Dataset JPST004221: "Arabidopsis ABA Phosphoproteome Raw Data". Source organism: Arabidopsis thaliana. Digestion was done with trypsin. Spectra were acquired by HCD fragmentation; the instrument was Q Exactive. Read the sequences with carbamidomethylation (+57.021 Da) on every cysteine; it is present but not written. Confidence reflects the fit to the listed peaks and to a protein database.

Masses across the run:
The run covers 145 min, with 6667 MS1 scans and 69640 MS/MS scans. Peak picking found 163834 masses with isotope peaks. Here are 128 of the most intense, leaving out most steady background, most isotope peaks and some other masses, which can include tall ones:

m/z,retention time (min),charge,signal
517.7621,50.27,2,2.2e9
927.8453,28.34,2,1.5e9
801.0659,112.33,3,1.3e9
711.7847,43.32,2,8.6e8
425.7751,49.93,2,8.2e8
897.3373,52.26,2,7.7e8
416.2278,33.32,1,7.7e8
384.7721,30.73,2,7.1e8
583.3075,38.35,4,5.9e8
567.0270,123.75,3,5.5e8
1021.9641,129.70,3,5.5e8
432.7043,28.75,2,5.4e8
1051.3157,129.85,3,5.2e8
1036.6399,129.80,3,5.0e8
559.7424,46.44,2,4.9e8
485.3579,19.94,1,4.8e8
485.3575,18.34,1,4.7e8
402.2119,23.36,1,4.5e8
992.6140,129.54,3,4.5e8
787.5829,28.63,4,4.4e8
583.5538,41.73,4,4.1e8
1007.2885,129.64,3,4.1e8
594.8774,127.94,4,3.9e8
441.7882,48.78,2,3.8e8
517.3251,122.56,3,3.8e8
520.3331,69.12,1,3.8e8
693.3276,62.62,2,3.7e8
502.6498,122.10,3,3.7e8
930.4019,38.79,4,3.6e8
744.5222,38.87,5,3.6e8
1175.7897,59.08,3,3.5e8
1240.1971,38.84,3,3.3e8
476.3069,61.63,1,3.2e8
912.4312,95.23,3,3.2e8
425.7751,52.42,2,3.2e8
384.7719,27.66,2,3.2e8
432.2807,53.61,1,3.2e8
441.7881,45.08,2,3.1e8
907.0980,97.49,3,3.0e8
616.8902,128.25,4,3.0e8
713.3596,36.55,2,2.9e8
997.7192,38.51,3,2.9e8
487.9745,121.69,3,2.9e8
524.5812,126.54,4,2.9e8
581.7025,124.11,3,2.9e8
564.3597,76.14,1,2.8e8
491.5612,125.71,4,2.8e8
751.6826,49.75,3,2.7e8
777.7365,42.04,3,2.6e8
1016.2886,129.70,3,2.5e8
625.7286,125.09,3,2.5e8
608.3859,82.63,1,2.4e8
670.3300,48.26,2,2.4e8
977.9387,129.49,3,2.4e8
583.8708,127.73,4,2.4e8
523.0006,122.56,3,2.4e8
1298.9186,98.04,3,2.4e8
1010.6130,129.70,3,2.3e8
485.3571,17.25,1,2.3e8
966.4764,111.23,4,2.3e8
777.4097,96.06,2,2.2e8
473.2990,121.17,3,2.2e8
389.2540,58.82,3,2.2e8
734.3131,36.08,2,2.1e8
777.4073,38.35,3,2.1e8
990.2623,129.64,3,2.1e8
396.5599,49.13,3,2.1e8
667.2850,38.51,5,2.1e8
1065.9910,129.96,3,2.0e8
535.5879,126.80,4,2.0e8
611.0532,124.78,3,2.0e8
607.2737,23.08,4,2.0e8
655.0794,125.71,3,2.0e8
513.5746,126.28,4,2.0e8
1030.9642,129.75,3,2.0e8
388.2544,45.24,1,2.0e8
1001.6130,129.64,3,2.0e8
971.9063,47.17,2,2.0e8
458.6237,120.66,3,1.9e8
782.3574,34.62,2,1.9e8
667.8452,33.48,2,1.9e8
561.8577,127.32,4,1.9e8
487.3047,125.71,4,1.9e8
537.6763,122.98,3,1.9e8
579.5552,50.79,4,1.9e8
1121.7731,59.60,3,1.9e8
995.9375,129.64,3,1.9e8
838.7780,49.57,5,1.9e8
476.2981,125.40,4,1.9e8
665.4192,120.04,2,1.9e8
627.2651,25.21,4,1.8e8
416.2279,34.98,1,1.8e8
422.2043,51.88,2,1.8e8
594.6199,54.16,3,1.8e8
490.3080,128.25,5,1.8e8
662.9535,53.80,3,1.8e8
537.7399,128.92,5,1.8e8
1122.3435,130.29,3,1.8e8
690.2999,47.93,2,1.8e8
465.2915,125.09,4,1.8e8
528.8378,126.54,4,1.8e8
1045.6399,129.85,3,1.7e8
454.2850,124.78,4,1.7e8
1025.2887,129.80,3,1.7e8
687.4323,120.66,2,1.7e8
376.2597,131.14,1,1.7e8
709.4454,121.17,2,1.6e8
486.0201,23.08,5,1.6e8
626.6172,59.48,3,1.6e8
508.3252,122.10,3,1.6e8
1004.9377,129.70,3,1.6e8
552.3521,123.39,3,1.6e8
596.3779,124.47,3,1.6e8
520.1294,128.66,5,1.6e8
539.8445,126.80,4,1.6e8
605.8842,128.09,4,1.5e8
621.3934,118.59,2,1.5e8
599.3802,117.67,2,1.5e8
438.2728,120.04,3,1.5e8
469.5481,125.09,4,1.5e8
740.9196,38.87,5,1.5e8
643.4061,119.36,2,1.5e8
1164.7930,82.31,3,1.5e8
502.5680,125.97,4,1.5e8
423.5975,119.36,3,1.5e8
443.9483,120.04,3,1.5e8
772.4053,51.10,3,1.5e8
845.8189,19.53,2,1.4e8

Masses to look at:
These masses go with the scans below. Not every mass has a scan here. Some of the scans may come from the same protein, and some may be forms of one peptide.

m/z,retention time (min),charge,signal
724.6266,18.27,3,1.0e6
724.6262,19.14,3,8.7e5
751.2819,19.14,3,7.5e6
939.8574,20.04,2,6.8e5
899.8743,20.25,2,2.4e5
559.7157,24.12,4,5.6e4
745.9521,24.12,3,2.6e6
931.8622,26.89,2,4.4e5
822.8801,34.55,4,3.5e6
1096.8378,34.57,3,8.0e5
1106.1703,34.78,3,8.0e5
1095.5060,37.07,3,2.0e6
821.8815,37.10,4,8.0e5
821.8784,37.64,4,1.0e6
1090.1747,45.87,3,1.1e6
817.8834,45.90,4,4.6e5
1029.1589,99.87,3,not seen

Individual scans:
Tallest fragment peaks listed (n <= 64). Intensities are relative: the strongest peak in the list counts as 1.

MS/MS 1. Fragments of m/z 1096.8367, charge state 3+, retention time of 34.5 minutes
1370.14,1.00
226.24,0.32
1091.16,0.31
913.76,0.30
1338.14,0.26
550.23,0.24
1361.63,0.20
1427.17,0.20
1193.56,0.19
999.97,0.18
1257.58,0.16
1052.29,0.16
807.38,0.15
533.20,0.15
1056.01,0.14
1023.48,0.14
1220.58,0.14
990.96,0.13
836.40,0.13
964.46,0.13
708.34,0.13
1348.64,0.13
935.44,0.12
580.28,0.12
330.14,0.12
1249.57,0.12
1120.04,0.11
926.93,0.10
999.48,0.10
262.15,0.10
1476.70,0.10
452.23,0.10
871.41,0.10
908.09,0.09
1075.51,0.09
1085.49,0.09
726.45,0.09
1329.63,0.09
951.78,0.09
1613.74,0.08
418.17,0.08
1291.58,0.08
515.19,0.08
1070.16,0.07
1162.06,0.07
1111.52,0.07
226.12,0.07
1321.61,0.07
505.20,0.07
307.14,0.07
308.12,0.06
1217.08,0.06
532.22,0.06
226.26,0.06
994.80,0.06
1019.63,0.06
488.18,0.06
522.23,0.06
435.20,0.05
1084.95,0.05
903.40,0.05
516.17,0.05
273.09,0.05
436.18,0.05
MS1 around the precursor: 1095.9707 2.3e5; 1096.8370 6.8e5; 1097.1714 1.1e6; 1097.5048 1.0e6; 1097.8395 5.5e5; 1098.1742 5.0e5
Peak annotations:
262.15  y(2) +SR
452.23  y(3) +W(kyn)
580.28  y(4) +Q
708.34  y(5) +Q
836.40  y(6) +Q
964.46  y(7) +Q
1220.58  y(9) +QQ
1348.64  y(10) +Q
1476.70  y(11) +Q
1613.74  y(12) +H
807.38  y(12)(2+)
871.41  y(13)(2+) +Q
935.44  y(14)(2+) +Q
999.48  y(15)(2+) +Q
1056.01  y(16)(2+) +L
1120.04  y(17)(2+) +Q
1193.56  y(18)(2+) +M(ox)
1257.58  y(19)(2+) +Q
1321.61  y(20)(2+) +Q
1370.14  y(21)(2+) +P
1427.17  y(22)(2+) +N
1023.48  y(24)(3+) +SQ
308.12  b(3) +GYS
436.18  b(4) +Q
550.23  b(5) +N
903.40  b(8) +PQQ
1291.58  b(11) +M(ox)QL
435.20  y(3)-NH3
926.93  y(14)-NH3(2+)
990.96  y(15)-NH3(2+)
1111.52  y(17)-NH3(2+)
1338.14  y(21)-CH4SO(2+)
1361.63  y(21)-NH3(2+)
418.17  b(4)-H2O
532.22  b(5)-H2O
533.20  b(5)-NH3
522.23  a(5)
1075.51  p-CH4SO(3+)
1091.16  p-NH3(3+)
226.12  int. PQ
330.14  int. SQN
999.97  y(15)(2+) M+1
Candidates, best first: {"GYSQNPQQM(ox)QLQQQHQQQQQQQQW(kyn)SR": "90%"}
Protein: DEAD-box ATP-dependent RNA helicase 12 (RH12, Q9M2E0)

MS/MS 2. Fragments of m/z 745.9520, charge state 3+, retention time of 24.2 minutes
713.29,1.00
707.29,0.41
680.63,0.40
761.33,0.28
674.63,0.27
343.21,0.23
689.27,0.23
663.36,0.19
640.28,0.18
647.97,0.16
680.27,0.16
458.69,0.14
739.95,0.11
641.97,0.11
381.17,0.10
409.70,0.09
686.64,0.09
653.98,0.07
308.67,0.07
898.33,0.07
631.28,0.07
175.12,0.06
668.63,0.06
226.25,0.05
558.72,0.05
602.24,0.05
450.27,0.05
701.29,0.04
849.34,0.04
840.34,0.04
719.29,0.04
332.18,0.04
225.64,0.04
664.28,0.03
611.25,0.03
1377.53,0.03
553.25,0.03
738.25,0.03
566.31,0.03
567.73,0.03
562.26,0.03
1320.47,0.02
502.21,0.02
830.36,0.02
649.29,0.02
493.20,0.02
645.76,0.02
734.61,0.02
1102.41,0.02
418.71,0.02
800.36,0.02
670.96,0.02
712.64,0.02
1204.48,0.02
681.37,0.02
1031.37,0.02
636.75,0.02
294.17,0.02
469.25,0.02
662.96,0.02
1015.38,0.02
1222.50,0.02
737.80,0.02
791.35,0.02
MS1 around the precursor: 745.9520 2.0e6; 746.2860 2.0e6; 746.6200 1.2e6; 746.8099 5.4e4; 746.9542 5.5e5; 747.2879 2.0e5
Peak annotations:
175.12  y(1) +R
343.21  y(3) +PA
664.28  y(6) +PGS(ph)
761.33  y(7) +P
381.17  y(7)(2+)
1102.41  y(10) +SSS(ph)
1320.47  y(12) +SM
294.17  b(2) +HR
450.27  b(3) +R
225.64  b(3)(2+)
458.69  b(7)(2+)
502.21  b(8)(2+) +S
567.73  b(9)(2+) +M
611.25  b(10)(2+) +S
1031.37  b(18)(2+)
469.25  y(5)-H3PO4
566.31  y(6)-H3PO4
663.36  y(7)-H3PO4
332.18  y(7)-H3PO4(2+)
830.36  y(8)-H3PO4
1222.50  y(12)-H3PO4
308.67  b(5)-H3PO4(2+)
409.70  b(7)-H3PO4(2+)
493.20  b(8)-H2O(2+)
558.72  b(9)-H2O(2+)
562.26  b(10)-H3PO4(2+)
602.24  b(10)-H2O(2+)
645.76  b(11)-H2O(2+)
1377.53  b(12)-H3PO4
689.27  b(12)-H3PO4(2+)
737.80  b(13)-H3PO4(2+)
898.33  b(16)-H3PO4(2+)
713.29  p-H3PO4(3+)
739.95  p-H2O(3+)
Candidates, best first: {"HRRPS(ph)SDSMSSS(ph)PPGS(ph)PAR": "65%", "HRRPS(ph)SDSMSS(ph)SPPGS(ph)PAR": "20%"}
These differ only in where the modification sits.
Protein: SNF1-related protein kinase regulatory subunit beta-1 (KINB1, Q84VQ1)

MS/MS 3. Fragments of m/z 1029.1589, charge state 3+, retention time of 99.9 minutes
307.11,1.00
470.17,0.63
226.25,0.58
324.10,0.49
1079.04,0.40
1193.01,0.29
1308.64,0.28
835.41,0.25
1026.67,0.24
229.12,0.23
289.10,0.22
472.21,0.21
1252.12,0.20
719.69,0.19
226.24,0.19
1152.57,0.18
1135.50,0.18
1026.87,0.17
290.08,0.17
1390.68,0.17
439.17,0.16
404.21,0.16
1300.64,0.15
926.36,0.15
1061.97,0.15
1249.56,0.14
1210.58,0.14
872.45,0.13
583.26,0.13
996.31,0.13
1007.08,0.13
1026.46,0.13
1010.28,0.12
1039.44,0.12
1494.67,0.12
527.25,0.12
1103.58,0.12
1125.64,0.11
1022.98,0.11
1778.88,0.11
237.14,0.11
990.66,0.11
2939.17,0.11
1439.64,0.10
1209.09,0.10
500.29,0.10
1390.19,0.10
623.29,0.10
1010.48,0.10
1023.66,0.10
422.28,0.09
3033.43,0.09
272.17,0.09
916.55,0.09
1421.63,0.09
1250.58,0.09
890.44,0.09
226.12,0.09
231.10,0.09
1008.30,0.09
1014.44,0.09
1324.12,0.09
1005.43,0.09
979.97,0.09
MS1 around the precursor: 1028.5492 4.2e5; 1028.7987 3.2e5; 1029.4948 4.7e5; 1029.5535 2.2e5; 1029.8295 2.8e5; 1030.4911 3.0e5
Peak annotations:
307.11  y(2) +CQ
470.17  y(3) +Y
583.26  y(4) +I
1209.09  y(21)(2+)
1324.12  y(23)(2+) +TE
439.17  b(3) +M(ox)YQ
926.36  b(7)
1039.44  b(8) +L
1439.64  b(12)
1152.57  b(20)(2+)
1252.12  b(22)(2+) +QA
1308.64  b(23)(2+) +I
1390.19  b(24)(2+) +Y
289.10  y(2)-H2O
290.08  y(2)-NH3
1421.63  b(12)-H2O
527.25  int. PSNID
Candidates, best first: {"M(ox)YQTEQELGTEIKPIPSNIDQAIYCQ": "90%"}
Protein: DEAD-box ATP-dependent RNA helicase 12 (RH12, Q9M2E0)

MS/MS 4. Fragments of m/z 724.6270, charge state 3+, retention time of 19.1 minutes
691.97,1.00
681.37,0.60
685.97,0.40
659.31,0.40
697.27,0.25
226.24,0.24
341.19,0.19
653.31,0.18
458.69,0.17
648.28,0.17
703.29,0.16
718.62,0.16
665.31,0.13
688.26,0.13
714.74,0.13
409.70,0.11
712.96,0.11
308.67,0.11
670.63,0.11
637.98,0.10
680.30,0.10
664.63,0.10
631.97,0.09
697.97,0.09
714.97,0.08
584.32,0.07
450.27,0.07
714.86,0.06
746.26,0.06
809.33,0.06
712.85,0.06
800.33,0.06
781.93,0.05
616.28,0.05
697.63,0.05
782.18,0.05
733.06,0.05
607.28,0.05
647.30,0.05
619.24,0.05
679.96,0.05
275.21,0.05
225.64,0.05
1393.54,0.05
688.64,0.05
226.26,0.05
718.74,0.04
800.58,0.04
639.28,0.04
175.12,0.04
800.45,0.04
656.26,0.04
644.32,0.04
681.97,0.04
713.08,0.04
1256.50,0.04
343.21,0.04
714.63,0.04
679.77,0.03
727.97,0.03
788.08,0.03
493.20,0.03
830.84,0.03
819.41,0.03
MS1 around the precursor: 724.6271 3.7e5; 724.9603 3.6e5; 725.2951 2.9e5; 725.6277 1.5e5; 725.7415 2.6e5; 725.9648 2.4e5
Peak annotations:
175.12  y(1) +R
343.21  y(3) +PA
584.32  y(6) +PGS
681.37  y(7) +P
341.19  y(7)(2+)
1256.50  y(12)
450.27  b(3) +HRR
225.64  b(3)(2+)
458.69  b(7)(2+)
619.24  b(10)(2+) +SM(ox)S
746.26  b(12)(2+) +SS(ph)
308.67  b(5)-H3PO4(2+)
409.70  b(7)-H3PO4(2+)
493.20  b(8)-H2O(2+)
1393.54  b(12)-H3PO4
697.27  b(12)-H3PO4(2+)
691.97  p-H3PO4(3+)
703.29  p-CH4SO(3+)
718.62  p-H2O(3+)
Candidates, best first: {"HRRPS(ph)SDSM(ox)SSS(ph)PPGSPAR": "60%", "HRRPS(ph)SDSM(ox)SS(ph)SPPGSPAR": "10%", "HRRPS(ph)SDS(ph)M(ox)SSSPPGSPAR": "10%", "HRRPSS(ph)DSM(ox)SSS(ph)PPGSPAR": "5%", "another sequence or form": "15%"}
These differ only in where the modification sits.
Protein: SNF1-related protein kinase regulatory subunit beta-1 (KINB1, Q84VQ1)

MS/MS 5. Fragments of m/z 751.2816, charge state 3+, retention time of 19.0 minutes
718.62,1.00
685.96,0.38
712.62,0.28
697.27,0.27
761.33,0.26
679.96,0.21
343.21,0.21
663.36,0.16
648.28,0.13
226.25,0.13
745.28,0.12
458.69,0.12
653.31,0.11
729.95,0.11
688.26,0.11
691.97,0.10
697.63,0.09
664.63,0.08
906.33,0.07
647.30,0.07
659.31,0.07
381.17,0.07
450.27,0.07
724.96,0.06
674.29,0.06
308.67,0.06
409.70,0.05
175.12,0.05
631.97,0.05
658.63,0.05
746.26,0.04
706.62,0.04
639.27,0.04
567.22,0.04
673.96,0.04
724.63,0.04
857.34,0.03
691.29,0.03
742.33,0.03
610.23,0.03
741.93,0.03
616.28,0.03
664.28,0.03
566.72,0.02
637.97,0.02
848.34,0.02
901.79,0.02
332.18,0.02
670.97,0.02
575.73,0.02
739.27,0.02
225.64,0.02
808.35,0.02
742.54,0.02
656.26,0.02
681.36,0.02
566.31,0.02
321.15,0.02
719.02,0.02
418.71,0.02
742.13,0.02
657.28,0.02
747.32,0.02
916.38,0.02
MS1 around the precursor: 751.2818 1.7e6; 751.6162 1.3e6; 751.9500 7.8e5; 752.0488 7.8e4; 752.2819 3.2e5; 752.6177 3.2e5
Peak annotations:
175.12  y(1) +R
343.21  y(3) +PA
664.28  y(6) +PGS(ph)
761.33  y(7) +P
381.17  y(7)(2+)
901.79  y(16)(2+)
450.27  b(3) +HRR
225.64  b(3)(2+)
916.38  b(7)
458.69  b(7)(2+)
575.73  b(9)(2+) +SM(ox)
746.26  b(12)(2+) +SSS(ph)
566.31  y(6)-H3PO4
663.36  y(7)-H3PO4
332.18  y(7)-H3PO4(2+)
308.67  b(5)-H3PO4(2+)
409.70  b(7)-H3PO4(2+)
566.72  b(9)-H2O(2+)
610.23  b(10)-H2O(2+)
697.27  b(12)-H3PO4(2+)
906.33  b(16)-H3PO4(2+)
718.62  p-H3PO4(3+)
729.95  p-CH4SO(3+)
745.28  p-H2O(3+)
Candidates, best first: {"HRRPS(ph)SDSM(ox)SSS(ph)PPGS(ph)PAR": "35%", "HRRPS(ph)SDSM(ox)S(ph)SSPPGS(ph)PAR": "30%", "HRRPS(ph)SDS(ph)M(ox)SSSPPGS(ph)PAR": "20%", "another sequence or form": "15%"}
These differ only in where the modification sits.
Protein: SNF1-related protein kinase regulatory subunit beta-1 (KINB1, Q84VQ1)

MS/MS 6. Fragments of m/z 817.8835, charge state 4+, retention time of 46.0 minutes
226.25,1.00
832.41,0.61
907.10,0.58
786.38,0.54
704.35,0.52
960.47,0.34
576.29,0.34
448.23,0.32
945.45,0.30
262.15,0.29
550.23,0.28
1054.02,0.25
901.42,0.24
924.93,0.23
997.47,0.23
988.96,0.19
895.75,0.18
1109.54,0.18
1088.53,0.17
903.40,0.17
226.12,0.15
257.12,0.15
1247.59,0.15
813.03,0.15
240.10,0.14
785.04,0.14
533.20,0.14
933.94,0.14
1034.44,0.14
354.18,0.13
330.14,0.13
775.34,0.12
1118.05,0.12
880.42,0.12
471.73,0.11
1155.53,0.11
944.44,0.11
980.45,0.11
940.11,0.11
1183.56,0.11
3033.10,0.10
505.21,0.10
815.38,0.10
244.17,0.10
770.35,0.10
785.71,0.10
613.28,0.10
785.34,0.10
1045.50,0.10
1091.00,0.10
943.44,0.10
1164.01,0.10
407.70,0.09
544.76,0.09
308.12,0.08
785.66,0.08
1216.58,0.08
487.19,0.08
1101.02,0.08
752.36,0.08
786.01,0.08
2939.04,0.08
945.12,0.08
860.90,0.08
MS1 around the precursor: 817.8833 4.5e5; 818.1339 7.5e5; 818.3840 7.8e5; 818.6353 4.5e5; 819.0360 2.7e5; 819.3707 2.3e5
Compared with scan 1, the neutral mass is about 19.98 Da lighter. The peaks in common include that scan's b(3), b(5), b(8) and y(2). Shifted by that mass, divided by the ion's charge: that scan's y(18)(2+) to 1183.56, y(19)(2+) to 1247.59.
Peak annotations:
262.15  y(2) +SR
448.23  y(3) +W
576.29  y(4) +Q
704.35  y(5) +Q
832.41  y(6) +Q
960.47  y(7) +Q
1088.53  y(8) +Q
544.76  y(8)(2+)
1216.58  y(9) +Q
997.47  y(15)(2+)
1054.02  y(16)(2+) +L
1118.05  y(17)(2+) +Q
1183.56  y(18)(2+) +M
1247.59  y(19)(2+) +Q
907.10  y(21)(3+) +PQ
945.12  y(22)(3+) +N
308.12  b(3) +GYS
550.23  b(5) +QN
775.34  b(7) +PQ
903.40  b(8) +Q
1034.44  b(9) +M
1091.00  b(18)(2+)
815.38  y(6)-NH3
407.70  y(6)-H2O(2+)
943.44  y(7)-NH3
471.73  y(7)-H2O(2+)
860.90  y(13)-NH3(2+)
924.93  y(14)-NH3(2+)
988.96  y(15)-NH3(2+)
1045.50  y(16)-NH3(2+)
1109.54  y(17)-NH3(2+)
533.20  b(5)-NH3
226.12  int. PQ
257.12  int. QQ
330.14  int. SQN
354.18  int. PQQ
613.28  int. PQQMQ
944.44  y(7)-NH3 M+1
Candidates, best first: {"GYSQNPQQMQLQQQHQQQQQQQQWSR": "99%"}
Protein: DEAD-box ATP-dependent RNA helicase 12 (RH12, Q9M2E0)

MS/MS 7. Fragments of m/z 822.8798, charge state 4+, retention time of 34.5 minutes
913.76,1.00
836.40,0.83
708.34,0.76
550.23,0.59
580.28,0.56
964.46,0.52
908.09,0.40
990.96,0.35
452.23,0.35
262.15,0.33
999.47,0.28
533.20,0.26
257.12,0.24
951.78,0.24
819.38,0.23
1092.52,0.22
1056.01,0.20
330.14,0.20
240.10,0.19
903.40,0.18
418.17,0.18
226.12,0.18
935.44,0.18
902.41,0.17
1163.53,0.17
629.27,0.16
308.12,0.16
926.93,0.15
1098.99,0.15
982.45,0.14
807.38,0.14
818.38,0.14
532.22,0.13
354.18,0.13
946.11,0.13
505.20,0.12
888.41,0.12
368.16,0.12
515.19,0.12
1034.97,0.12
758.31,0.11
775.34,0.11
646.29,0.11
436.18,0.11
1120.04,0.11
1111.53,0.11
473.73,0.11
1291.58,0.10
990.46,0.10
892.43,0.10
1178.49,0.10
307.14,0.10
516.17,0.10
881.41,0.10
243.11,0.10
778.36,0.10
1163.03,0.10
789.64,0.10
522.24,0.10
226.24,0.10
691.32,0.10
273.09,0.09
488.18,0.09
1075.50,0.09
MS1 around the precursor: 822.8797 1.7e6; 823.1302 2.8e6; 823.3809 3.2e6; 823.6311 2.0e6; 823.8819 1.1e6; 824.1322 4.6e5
Same neutral mass as scan 1, at another charge and at about the same time. Shared peaks include that scan's y(5), y(6), y(7), y(12)(2+), y(14)(2+), y(15)(2+), y(16)(2+) and y(17)(2+).
Peak annotations:
262.15  y(2) +SR
452.23  y(3) +W(kyn)
580.28  y(4) +Q
708.34  y(5) +Q
836.40  y(6) +Q
964.46  y(7) +Q
1092.52  y(8) +Q
807.38  y(12)(2+)
935.44  y(14)(2+) +QQ
999.47  y(15)(2+) +Q
1056.01  y(16)(2+) +L
1120.04  y(17)(2+) +Q
881.41  y(20)(3+) +QQM(ox)
913.76  y(21)(3+) +P
951.78  y(22)(3+) +N
308.12  b(3) +GYS
436.18  b(4) +Q
550.23  b(5) +N
775.34  b(7) +PQ
903.40  b(8) +Q
1178.49  b(10) +M(ox)Q
1291.58  b(11) +L
1034.97  b(17)(2+)
1098.99  b(18)(2+) +Q
1163.03  b(19)(2+) +Q
691.32  y(5)-NH3
819.38  y(6)-NH3
473.73  y(7)-H2O(2+)
1075.50  y(8)-NH3
926.93  y(14)-NH3(2+)
990.46  y(15)-H2O(2+)
990.96  y(15)-NH3(2+)
1111.53  y(17)-NH3(2+)
418.17  b(4)-H2O
532.22  b(5)-H2O
533.20  b(5)-NH3
629.27  b(6)-H2O
758.31  b(7)-NH3
818.38  p-H2O(4+)
226.12  int. PQ
243.11  int. QN
257.12  int. QQ
330.14  int. SQN
354.18  int. PQQ
1163.53  b(19)(2+) M+1
Candidates, best first: {"GYSQNPQQM(ox)QLQQQHQQQQQQQQW(kyn)SR": "90%"}
Protein: DEAD-box ATP-dependent RNA helicase 12 (RH12, Q9M2E0)

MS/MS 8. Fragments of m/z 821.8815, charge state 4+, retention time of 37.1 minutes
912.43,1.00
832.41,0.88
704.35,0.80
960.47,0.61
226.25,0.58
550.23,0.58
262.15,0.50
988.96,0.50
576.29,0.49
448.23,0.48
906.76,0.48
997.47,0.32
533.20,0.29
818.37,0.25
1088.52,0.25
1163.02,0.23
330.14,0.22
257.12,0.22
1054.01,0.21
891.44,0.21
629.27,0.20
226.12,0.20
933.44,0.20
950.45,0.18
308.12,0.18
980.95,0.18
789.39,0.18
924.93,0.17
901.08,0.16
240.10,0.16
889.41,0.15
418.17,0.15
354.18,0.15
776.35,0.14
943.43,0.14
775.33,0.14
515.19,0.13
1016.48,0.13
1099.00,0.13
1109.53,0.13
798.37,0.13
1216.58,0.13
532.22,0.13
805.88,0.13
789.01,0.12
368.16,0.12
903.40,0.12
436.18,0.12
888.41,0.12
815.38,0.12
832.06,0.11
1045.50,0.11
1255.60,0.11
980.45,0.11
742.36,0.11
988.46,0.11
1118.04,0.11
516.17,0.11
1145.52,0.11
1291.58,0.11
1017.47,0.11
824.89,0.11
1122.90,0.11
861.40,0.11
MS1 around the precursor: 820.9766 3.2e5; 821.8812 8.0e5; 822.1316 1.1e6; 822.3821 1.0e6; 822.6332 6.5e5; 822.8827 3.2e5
Relative to scan 1, this peptide measures about 3.99 Da lighter. Recurring here: scan 1's b(3), b(4), b(5), b(8), b(11) and y(2). Moved by the same mass: that scan's y(3) to 448.23, y(4) to 576.29, y(5) to 704.35, y(6) to 832.41, y(7) to 960.47.
Peak annotations:
262.15  y(2) +SR
448.23  y(3) +W
576.29  y(4) +Q
704.35  y(5) +Q
832.41  y(6) +Q
960.47  y(7) +Q
1088.52  y(8) +Q
1216.58  y(9) +Q
933.44  y(14)(2+)
997.47  y(15)(2+) +Q
1054.01  y(16)(2+) +L
1118.04  y(17)(2+) +Q
1255.60  y(19)(2+) +QM(ox)
912.43  y(21)(3+) +PQ
950.45  y(22)(3+) +N
308.12  b(3) +GYS
436.18  b(4) +Q
550.23  b(5) +N
775.33  b(7) +PQ
903.40  b(8) +Q
1291.58  b(11) +M(ox)QL
1099.00  b(18)(2+)
1163.02  b(19)(2+) +Q
815.38  y(6)-NH3
943.43  y(7)-NH3
924.93  y(14)-NH3(2+)
988.46  y(15)-H2O(2+)
988.96  y(15)-NH3(2+)
1045.50  y(16)-NH3(2+)
1109.53  y(17)-NH3(2+)
418.17  b(4)-H2O
532.22  b(5)-H2O
533.20  b(5)-NH3
629.27  b(6)-H2O
805.88  p-CH4SO(4+)
226.12  int. PQ
257.12  int. QQ
330.14  int. SQN
354.18  int. PQQ
742.36  int. PQQM(ox)QL
Candidates, best first: {"GYSQNPQQM(ox)QLQQQHQQQQQQQQWSR": "99%"}
Protein: DEAD-box ATP-dependent RNA helicase 12 (RH12, Q9M2E0)

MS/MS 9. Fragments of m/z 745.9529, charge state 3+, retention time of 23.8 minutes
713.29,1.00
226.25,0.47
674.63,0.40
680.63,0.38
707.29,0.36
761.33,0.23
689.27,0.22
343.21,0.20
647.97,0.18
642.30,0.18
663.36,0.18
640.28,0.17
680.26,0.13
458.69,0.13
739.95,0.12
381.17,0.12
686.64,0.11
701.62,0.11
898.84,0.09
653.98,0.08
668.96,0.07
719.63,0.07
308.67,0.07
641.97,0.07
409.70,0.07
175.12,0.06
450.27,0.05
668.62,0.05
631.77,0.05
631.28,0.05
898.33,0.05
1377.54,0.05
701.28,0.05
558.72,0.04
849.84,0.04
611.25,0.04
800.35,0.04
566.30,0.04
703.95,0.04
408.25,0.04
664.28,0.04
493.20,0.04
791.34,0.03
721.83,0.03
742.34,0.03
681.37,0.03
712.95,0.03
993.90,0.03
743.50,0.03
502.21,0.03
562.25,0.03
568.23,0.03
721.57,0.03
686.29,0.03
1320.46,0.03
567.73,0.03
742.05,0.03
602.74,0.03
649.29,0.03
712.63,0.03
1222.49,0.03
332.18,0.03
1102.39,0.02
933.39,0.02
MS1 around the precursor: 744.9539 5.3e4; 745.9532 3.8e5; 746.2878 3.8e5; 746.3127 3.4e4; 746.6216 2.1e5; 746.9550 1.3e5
Peak annotations:
175.12  y(1) +R
343.21  y(3) +PA
664.28  y(6) +PGS(ph)
761.33  y(7) +P
381.17  y(7)(2+)
1102.39  y(10) +SSS(ph)
1320.46  y(12) +SM
450.27  b(3) +HRR
458.69  b(7)(2+)
502.21  b(8)(2+) +S
567.73  b(9)(2+) +M
611.25  b(10)(2+) +S
566.30  y(6)-H3PO4
663.36  y(7)-H3PO4
332.18  y(7)-H3PO4(2+)
568.23  y(11)-H3PO4(2+)
1222.49  y(12)-H3PO4
308.67  b(5)-H3PO4(2+)
409.70  b(7)-H3PO4(2+)
493.20  b(8)-H2O(2+)
558.72  b(9)-H2O(2+)
562.25  b(10)-H3PO4(2+)
602.74  b(10)-NH3(2+)
1377.54  b(12)-H3PO4
689.27  b(12)-H3PO4(2+)
898.33  b(16)-H3PO4(2+)
713.29  p-H3PO4(3+)
739.95  p-H2O(3+)
898.84  b(16)-H3PO4(2+) M+1
Candidates, best first: {"HRRPS(ph)SDSMSSS(ph)PPGS(ph)PAR": "85%", "HRRPS(ph)SDSMSS(ph)SPPGS(ph)PAR": "5%", "HRRPSS(ph)DSMSSS(ph)PPGS(ph)PAR": "5%"}
These differ only in where the modification sits.
Protein: SNF1-related protein kinase regulatory subunit beta-1 (KINB1, Q84VQ1)

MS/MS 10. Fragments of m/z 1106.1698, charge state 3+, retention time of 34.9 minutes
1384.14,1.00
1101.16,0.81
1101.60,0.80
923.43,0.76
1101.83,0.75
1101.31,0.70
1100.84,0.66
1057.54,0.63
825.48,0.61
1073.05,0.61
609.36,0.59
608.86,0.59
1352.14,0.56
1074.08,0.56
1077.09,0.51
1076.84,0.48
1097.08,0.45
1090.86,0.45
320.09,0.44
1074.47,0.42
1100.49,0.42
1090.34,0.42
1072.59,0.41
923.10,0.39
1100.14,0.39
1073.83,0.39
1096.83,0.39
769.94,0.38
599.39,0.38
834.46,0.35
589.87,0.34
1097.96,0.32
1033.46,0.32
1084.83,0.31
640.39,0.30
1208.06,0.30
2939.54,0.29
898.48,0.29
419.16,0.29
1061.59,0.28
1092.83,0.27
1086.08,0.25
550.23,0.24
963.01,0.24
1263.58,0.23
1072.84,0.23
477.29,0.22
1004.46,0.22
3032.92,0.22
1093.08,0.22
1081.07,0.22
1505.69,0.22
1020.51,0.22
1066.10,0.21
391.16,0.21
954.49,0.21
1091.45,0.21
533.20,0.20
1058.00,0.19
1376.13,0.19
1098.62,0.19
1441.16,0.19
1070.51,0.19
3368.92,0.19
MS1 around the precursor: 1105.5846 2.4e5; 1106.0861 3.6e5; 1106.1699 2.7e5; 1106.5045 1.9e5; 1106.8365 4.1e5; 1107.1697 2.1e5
Peak annotations: none made
Candidates, best first: not identified

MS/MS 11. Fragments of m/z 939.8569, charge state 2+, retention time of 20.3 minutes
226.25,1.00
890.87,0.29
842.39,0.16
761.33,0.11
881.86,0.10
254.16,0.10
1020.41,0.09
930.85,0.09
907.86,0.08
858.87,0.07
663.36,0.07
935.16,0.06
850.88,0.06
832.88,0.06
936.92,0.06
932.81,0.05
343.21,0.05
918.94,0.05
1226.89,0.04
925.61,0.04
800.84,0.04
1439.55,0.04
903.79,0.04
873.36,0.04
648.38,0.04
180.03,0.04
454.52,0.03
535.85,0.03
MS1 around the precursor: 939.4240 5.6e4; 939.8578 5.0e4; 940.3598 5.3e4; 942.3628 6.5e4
Peak annotations:
343.21  y(3) +PAR
761.33  y(7)
254.16  b(2) +RP
663.36  y(7)-H3PO4
1020.41  b(10)-H3PO4
890.87  p-H3PO4(2+)
907.86  p-CH4SO(2+)
930.85  p-H2O(2+)
Candidates, best first: {"RPSSDSM(ox)SSS(ph)PPGS(ph)PAR": "35%", "RPS(ph)SDSM(ox)SSSPPGS(ph)PAR": "5%", "RPSS(ph)DSM(ox)SSSPPGS(ph)PAR": "5%", "another sequence or form": "55%"}
These differ only in where the modification sits.
Protein: SNF1-related protein kinase regulatory subunit beta-1 (KINB1, Q84VQ1), if the peptide is right

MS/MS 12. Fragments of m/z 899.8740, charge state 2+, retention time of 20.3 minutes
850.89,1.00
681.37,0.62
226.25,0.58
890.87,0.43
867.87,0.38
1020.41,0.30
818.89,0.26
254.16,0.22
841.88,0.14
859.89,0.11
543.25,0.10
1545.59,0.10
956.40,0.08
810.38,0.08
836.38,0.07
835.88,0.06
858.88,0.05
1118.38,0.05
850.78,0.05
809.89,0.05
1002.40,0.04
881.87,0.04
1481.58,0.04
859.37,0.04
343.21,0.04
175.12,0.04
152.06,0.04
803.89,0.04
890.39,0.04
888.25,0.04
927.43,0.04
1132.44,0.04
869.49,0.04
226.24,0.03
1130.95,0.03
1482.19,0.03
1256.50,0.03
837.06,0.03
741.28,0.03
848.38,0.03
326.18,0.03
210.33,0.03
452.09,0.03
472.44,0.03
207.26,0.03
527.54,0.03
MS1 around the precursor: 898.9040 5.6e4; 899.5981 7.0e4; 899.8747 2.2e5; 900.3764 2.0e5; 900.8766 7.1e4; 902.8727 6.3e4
Peak annotations:
175.12  y(1) +R
343.21  y(3) +PA
681.37  y(7)
1256.50  y(12)
1545.59  y(15) +SSD
254.16  b(2) +RP
543.25  b(5) +SSD
1118.38  b(10)
326.18  y(3)-NH3
1020.41  b(10)-H3PO4
850.89  p-H3PO4(2+)
867.87  p-CH4SO(2+)
890.87  p-H2O(2+)
Candidates, best first: {"RPSSDSM(ox)SSS(ph)PPGSPAR": "70%", "RPSSDSM(ox)S(ph)SSPPGSPAR": "10%", "RPSSDS(ph)M(ox)SSSPPGSPAR": "10%", "another sequence or form": "10%"}
These differ only in where the modification sits.
Protein: SNF1-related protein kinase regulatory subunit beta-1 (KINB1, Q84VQ1)

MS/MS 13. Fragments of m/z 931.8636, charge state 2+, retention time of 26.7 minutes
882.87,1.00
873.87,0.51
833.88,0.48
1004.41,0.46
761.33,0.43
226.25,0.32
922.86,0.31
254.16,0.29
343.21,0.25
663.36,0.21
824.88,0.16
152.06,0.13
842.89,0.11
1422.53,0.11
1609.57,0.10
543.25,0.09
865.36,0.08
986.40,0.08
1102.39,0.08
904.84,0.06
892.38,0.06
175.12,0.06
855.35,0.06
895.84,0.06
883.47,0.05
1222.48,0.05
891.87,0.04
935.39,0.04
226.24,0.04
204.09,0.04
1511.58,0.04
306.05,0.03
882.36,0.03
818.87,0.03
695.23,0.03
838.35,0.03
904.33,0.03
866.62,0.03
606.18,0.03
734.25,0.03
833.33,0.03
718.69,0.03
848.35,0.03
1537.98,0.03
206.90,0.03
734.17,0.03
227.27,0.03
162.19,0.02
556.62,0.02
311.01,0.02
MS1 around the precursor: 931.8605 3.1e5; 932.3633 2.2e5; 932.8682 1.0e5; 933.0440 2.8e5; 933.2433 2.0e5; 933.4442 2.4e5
Peak annotations:
175.12  y(1) +R
343.21  y(3) +PA
1609.57  y(15)
254.16  b(2) +RP
543.25  b(5) +SSD
761.33  b(7) +SM
848.35  b(8) +S
935.39  b(9) +S
1102.39  b(10) +S(ph)
663.36  y(7)-H3PO4
1222.48  y(12)-H3PO4
1511.58  y(15)-H3PO4
1004.41  b(10)-H3PO4
1422.53  b(14)-H3PO4
882.87  p-H3PO4(2+)
922.86  p-H2O(2+)
Candidates, best first: {"RPSSDSMSSS(ph)PPGS(ph)PAR": "95%"}
Protein: SNF1-related protein kinase regulatory subunit beta-1 (KINB1, Q84VQ1)

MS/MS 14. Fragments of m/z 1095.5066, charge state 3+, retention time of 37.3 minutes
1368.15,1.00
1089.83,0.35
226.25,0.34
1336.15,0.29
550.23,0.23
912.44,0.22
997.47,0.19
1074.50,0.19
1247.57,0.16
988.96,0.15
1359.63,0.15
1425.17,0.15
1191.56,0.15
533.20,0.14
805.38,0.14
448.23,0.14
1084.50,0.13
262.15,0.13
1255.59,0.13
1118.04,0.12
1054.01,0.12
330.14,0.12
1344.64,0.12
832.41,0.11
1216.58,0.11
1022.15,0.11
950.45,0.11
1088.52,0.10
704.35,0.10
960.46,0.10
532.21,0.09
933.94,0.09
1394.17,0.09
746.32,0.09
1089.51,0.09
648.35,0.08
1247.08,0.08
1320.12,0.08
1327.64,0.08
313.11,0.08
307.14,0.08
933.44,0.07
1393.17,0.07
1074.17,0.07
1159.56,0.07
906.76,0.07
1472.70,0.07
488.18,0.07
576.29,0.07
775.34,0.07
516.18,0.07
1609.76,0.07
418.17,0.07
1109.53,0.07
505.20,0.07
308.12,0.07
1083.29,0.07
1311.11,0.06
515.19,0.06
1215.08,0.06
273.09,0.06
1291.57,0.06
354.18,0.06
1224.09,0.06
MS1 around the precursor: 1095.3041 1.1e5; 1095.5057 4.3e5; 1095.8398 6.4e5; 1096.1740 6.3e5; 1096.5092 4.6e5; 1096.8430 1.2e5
Same neutral mass as scan 8, in a different charge state and at about the same time. Recurring here: scan 8's y(7), y(8), y(9), y(14)(2+), y(15)(2+), y(16)(2+), y(17)(2+) and y(19)(2+).
Peak annotations:
262.15  y(2) +SR
448.23  y(3) +W
576.29  y(4) +Q
704.35  y(5) +Q
832.41  y(6) +Q
960.46  y(7) +Q
1088.52  y(8) +Q
1216.58  y(9) +Q
1344.64  y(10) +Q
1472.70  y(11) +Q
1609.76  y(12) +H
805.38  y(12)(2+)
933.44  y(14)(2+) +QQ
997.47  y(15)(2+) +Q
1054.01  y(16)(2+) +L
1118.04  y(17)(2+) +Q
1191.56  y(18)(2+) +M(ox)
1255.59  y(19)(2+) +Q
1368.15  y(21)(2+) +PQ
1425.17  y(22)(2+) +N
1022.15  y(24)(3+) +SQ
308.12  b(3) +GYS
550.23  b(5) +QN
775.34  b(7) +PQ
1291.57  b(11)
988.96  y(15)-NH3(2+)
1109.53  y(17)-NH3(2+)
1159.56  y(18)-CH4SO(2+)
1247.08  y(19)-NH3(2+)
1311.11  y(20)-NH3(2+)
1336.15  y(21)-CH4SO(2+)
1359.63  y(21)-NH3(2+)
1393.17  y(22)-CH4SO(2+)
418.17  b(4)-H2O
532.21  b(5)-H2O
533.20  b(5)-NH3
1074.17  p-CH4SO(3+)
1089.51  p-H2O(3+)
1089.83  p-NH3(3+)
330.14  int. SQN
354.18  int. PQQ
933.94  y(14)(2+) M+1
1074.50  p-CH4SO(3+) M+1
1247.57  y(19)-NH3(2+) M+1
Candidates, best first: {"GYSQNPQQM(ox)QLQQQHQQQQQQQQWSR": "99%"}
Protein: DEAD-box ATP-dependent RNA helicase 12 (RH12, Q9M2E0)

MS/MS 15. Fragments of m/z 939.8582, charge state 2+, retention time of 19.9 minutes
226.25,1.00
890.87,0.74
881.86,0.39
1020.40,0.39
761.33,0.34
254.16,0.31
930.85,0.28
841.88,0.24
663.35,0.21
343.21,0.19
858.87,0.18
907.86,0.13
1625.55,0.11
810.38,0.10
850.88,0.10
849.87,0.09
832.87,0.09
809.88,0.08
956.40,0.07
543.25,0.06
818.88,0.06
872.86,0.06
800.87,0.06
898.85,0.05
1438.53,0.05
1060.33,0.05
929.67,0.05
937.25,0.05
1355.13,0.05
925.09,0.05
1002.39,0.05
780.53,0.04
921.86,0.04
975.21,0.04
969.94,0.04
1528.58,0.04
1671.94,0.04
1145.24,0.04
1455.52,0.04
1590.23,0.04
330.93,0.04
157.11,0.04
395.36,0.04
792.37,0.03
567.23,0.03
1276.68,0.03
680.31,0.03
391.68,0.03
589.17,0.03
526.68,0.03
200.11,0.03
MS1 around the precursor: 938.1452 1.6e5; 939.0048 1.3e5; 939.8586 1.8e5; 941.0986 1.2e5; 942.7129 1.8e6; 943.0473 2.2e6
Against scan 13, the neutral mass is about 15.99 Da heavier. Shared peaks include scan 13's b(2), b(5) and y(3). Moved by the same mass: scan 13's y(15) to 1625.55.
Peak annotations:
343.21  y(3) +PAR
567.23  y(5) +GS(ph)
761.33  y(7) +PP
1625.55  y(15)
254.16  b(2) +RP
543.25  b(5) +SSD
157.11  y(1)-H2O
663.35  y(7)-H3PO4
1020.40  b(10)-H3PO4
1438.53  b(14)-H3PO4
890.87  p-H3PO4(2+)
907.86  p-CH4SO(2+)
930.85  p-H2O(2+)
Candidates, best first: {"RPSSDSM(ox)SSS(ph)PPGS(ph)PAR": "75%", "RPSSDS(ph)M(ox)SSSPPGS(ph)PAR": "5%", "RPSSDSM(ox)S(ph)SSPPGS(ph)PAR": "5%", "another sequence or form": "15%"}
These differ only in where the modification sits.
Protein: SNF1-related protein kinase regulatory subunit beta-1 (KINB1, Q84VQ1)

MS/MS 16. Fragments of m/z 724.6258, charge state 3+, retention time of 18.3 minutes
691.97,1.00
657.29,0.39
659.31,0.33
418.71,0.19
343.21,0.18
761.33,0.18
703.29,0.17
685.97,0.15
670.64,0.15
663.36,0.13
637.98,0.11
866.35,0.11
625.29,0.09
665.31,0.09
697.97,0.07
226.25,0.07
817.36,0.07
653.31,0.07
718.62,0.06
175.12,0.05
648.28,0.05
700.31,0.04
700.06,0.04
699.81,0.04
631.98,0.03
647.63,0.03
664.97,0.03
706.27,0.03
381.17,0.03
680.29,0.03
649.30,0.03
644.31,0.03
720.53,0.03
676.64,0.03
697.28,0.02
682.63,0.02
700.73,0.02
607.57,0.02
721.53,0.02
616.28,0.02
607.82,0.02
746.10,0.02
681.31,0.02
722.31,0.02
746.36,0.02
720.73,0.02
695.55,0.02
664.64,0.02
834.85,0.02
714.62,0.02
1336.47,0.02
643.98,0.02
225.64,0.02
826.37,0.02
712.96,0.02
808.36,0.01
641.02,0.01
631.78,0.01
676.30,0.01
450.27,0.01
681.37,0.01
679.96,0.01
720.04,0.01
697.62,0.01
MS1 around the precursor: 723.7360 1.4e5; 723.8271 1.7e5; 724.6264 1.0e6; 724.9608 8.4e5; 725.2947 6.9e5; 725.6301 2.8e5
Compared with scan 9, this peptide measures about 63.98 Da lighter. The peaks in common include that scan's b(3), y(1), y(3), y(7) and y(7)(2+).
Peak annotations:
175.12  y(1) +R
343.21  y(3) +PA
761.33  y(7)
381.17  y(7)(2+)
1336.47  y(12)
450.27  b(3) +HRR
225.64  b(3)(2+)
418.71  b(7)(2+)
706.27  b(12)(2+)
663.36  y(7)-H3PO4
657.29  b(12)-H3PO4(2+)
866.35  b(16)-H3PO4(2+)
691.97  p-H3PO4(3+)
703.29  p-CH4SO(3+)
718.62  p-H2O(3+)
Candidates, best first: {"HRRPSSDSM(ox)SSS(ph)PPGS(ph)PAR": "80%", "another sequence or form": "20%"}
Protein: SNF1-related protein kinase regulatory subunit beta-1 (KINB1, Q84VQ1), if the peptide is right

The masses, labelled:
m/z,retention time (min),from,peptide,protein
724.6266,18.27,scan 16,HRRPSSDSM(ox)SSS(ph)PPGS(ph)PAR (uncertain),"KINB1, if the peptide is right"
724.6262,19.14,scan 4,HRRPS(ph)SDSM(ox)SSS(ph)PPGSPAR (site uncertain),KINB1
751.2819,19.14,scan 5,HRRPS(ph)SDSM(ox)SSS(ph)PPGS(ph)PAR (site uncertain),KINB1
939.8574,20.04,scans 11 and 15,RPSSDSM(ox)SSS(ph)PPGS(ph)PAR (site uncertain),KINB1
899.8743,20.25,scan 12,RPSSDSM(ox)SSS(ph)PPGSPAR (site uncertain),KINB1
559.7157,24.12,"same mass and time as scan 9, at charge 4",HRRPS(ph)SDSMSSS(ph)PPGS(ph)PAR (site uncertain),KINB1
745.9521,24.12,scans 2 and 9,HRRPS(ph)SDSMSSS(ph)PPGS(ph)PAR (site uncertain),KINB1
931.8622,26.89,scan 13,RPSSDSMSSS(ph)PPGS(ph)PAR,KINB1
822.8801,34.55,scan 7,GYSQNPQQM(ox)QLQQQHQQQQQQQQW(kyn)SR,RH12
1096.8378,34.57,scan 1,GYSQNPQQM(ox)QLQQQHQQQQQQQQW(kyn)SR,RH12
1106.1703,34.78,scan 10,unknown,-
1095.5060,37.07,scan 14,GYSQNPQQM(ox)QLQQQHQQQQQQQQWSR,RH12
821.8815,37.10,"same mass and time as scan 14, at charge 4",GYSQNPQQM(ox)QLQQQHQQQQQQQQWSR,RH12
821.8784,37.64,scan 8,GYSQNPQQM(ox)QLQQQHQQQQQQQQWSR,RH12
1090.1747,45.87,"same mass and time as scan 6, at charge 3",GYSQNPQQMQLQQQHQQQQQQQQWSR,RH12
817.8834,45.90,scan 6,GYSQNPQQMQLQQQHQQQQQQQQWSR,RH12
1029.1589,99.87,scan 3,M(ox)YQTEQELGTEIKPIPSNIDQAIYCQ,RH12

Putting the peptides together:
- Scans 1, 3, 6, 7, 8 and 14: 2 peptides of DEAD-box ATP-dependent RNA helicase 12 (RH12, Q9M2E0). These scans cover residues 43-68 and 473-498 of its 498 residues.
- Scans 2, 4, 5, 9, 12, 13 and 15: 2 peptides of SNF1-related protein kinase regulatory subunit beta-1 (KINB1, Q84VQ1). These scans cover residues 38-56 of its 283 residues. Scans 11 and 16 may belong here too.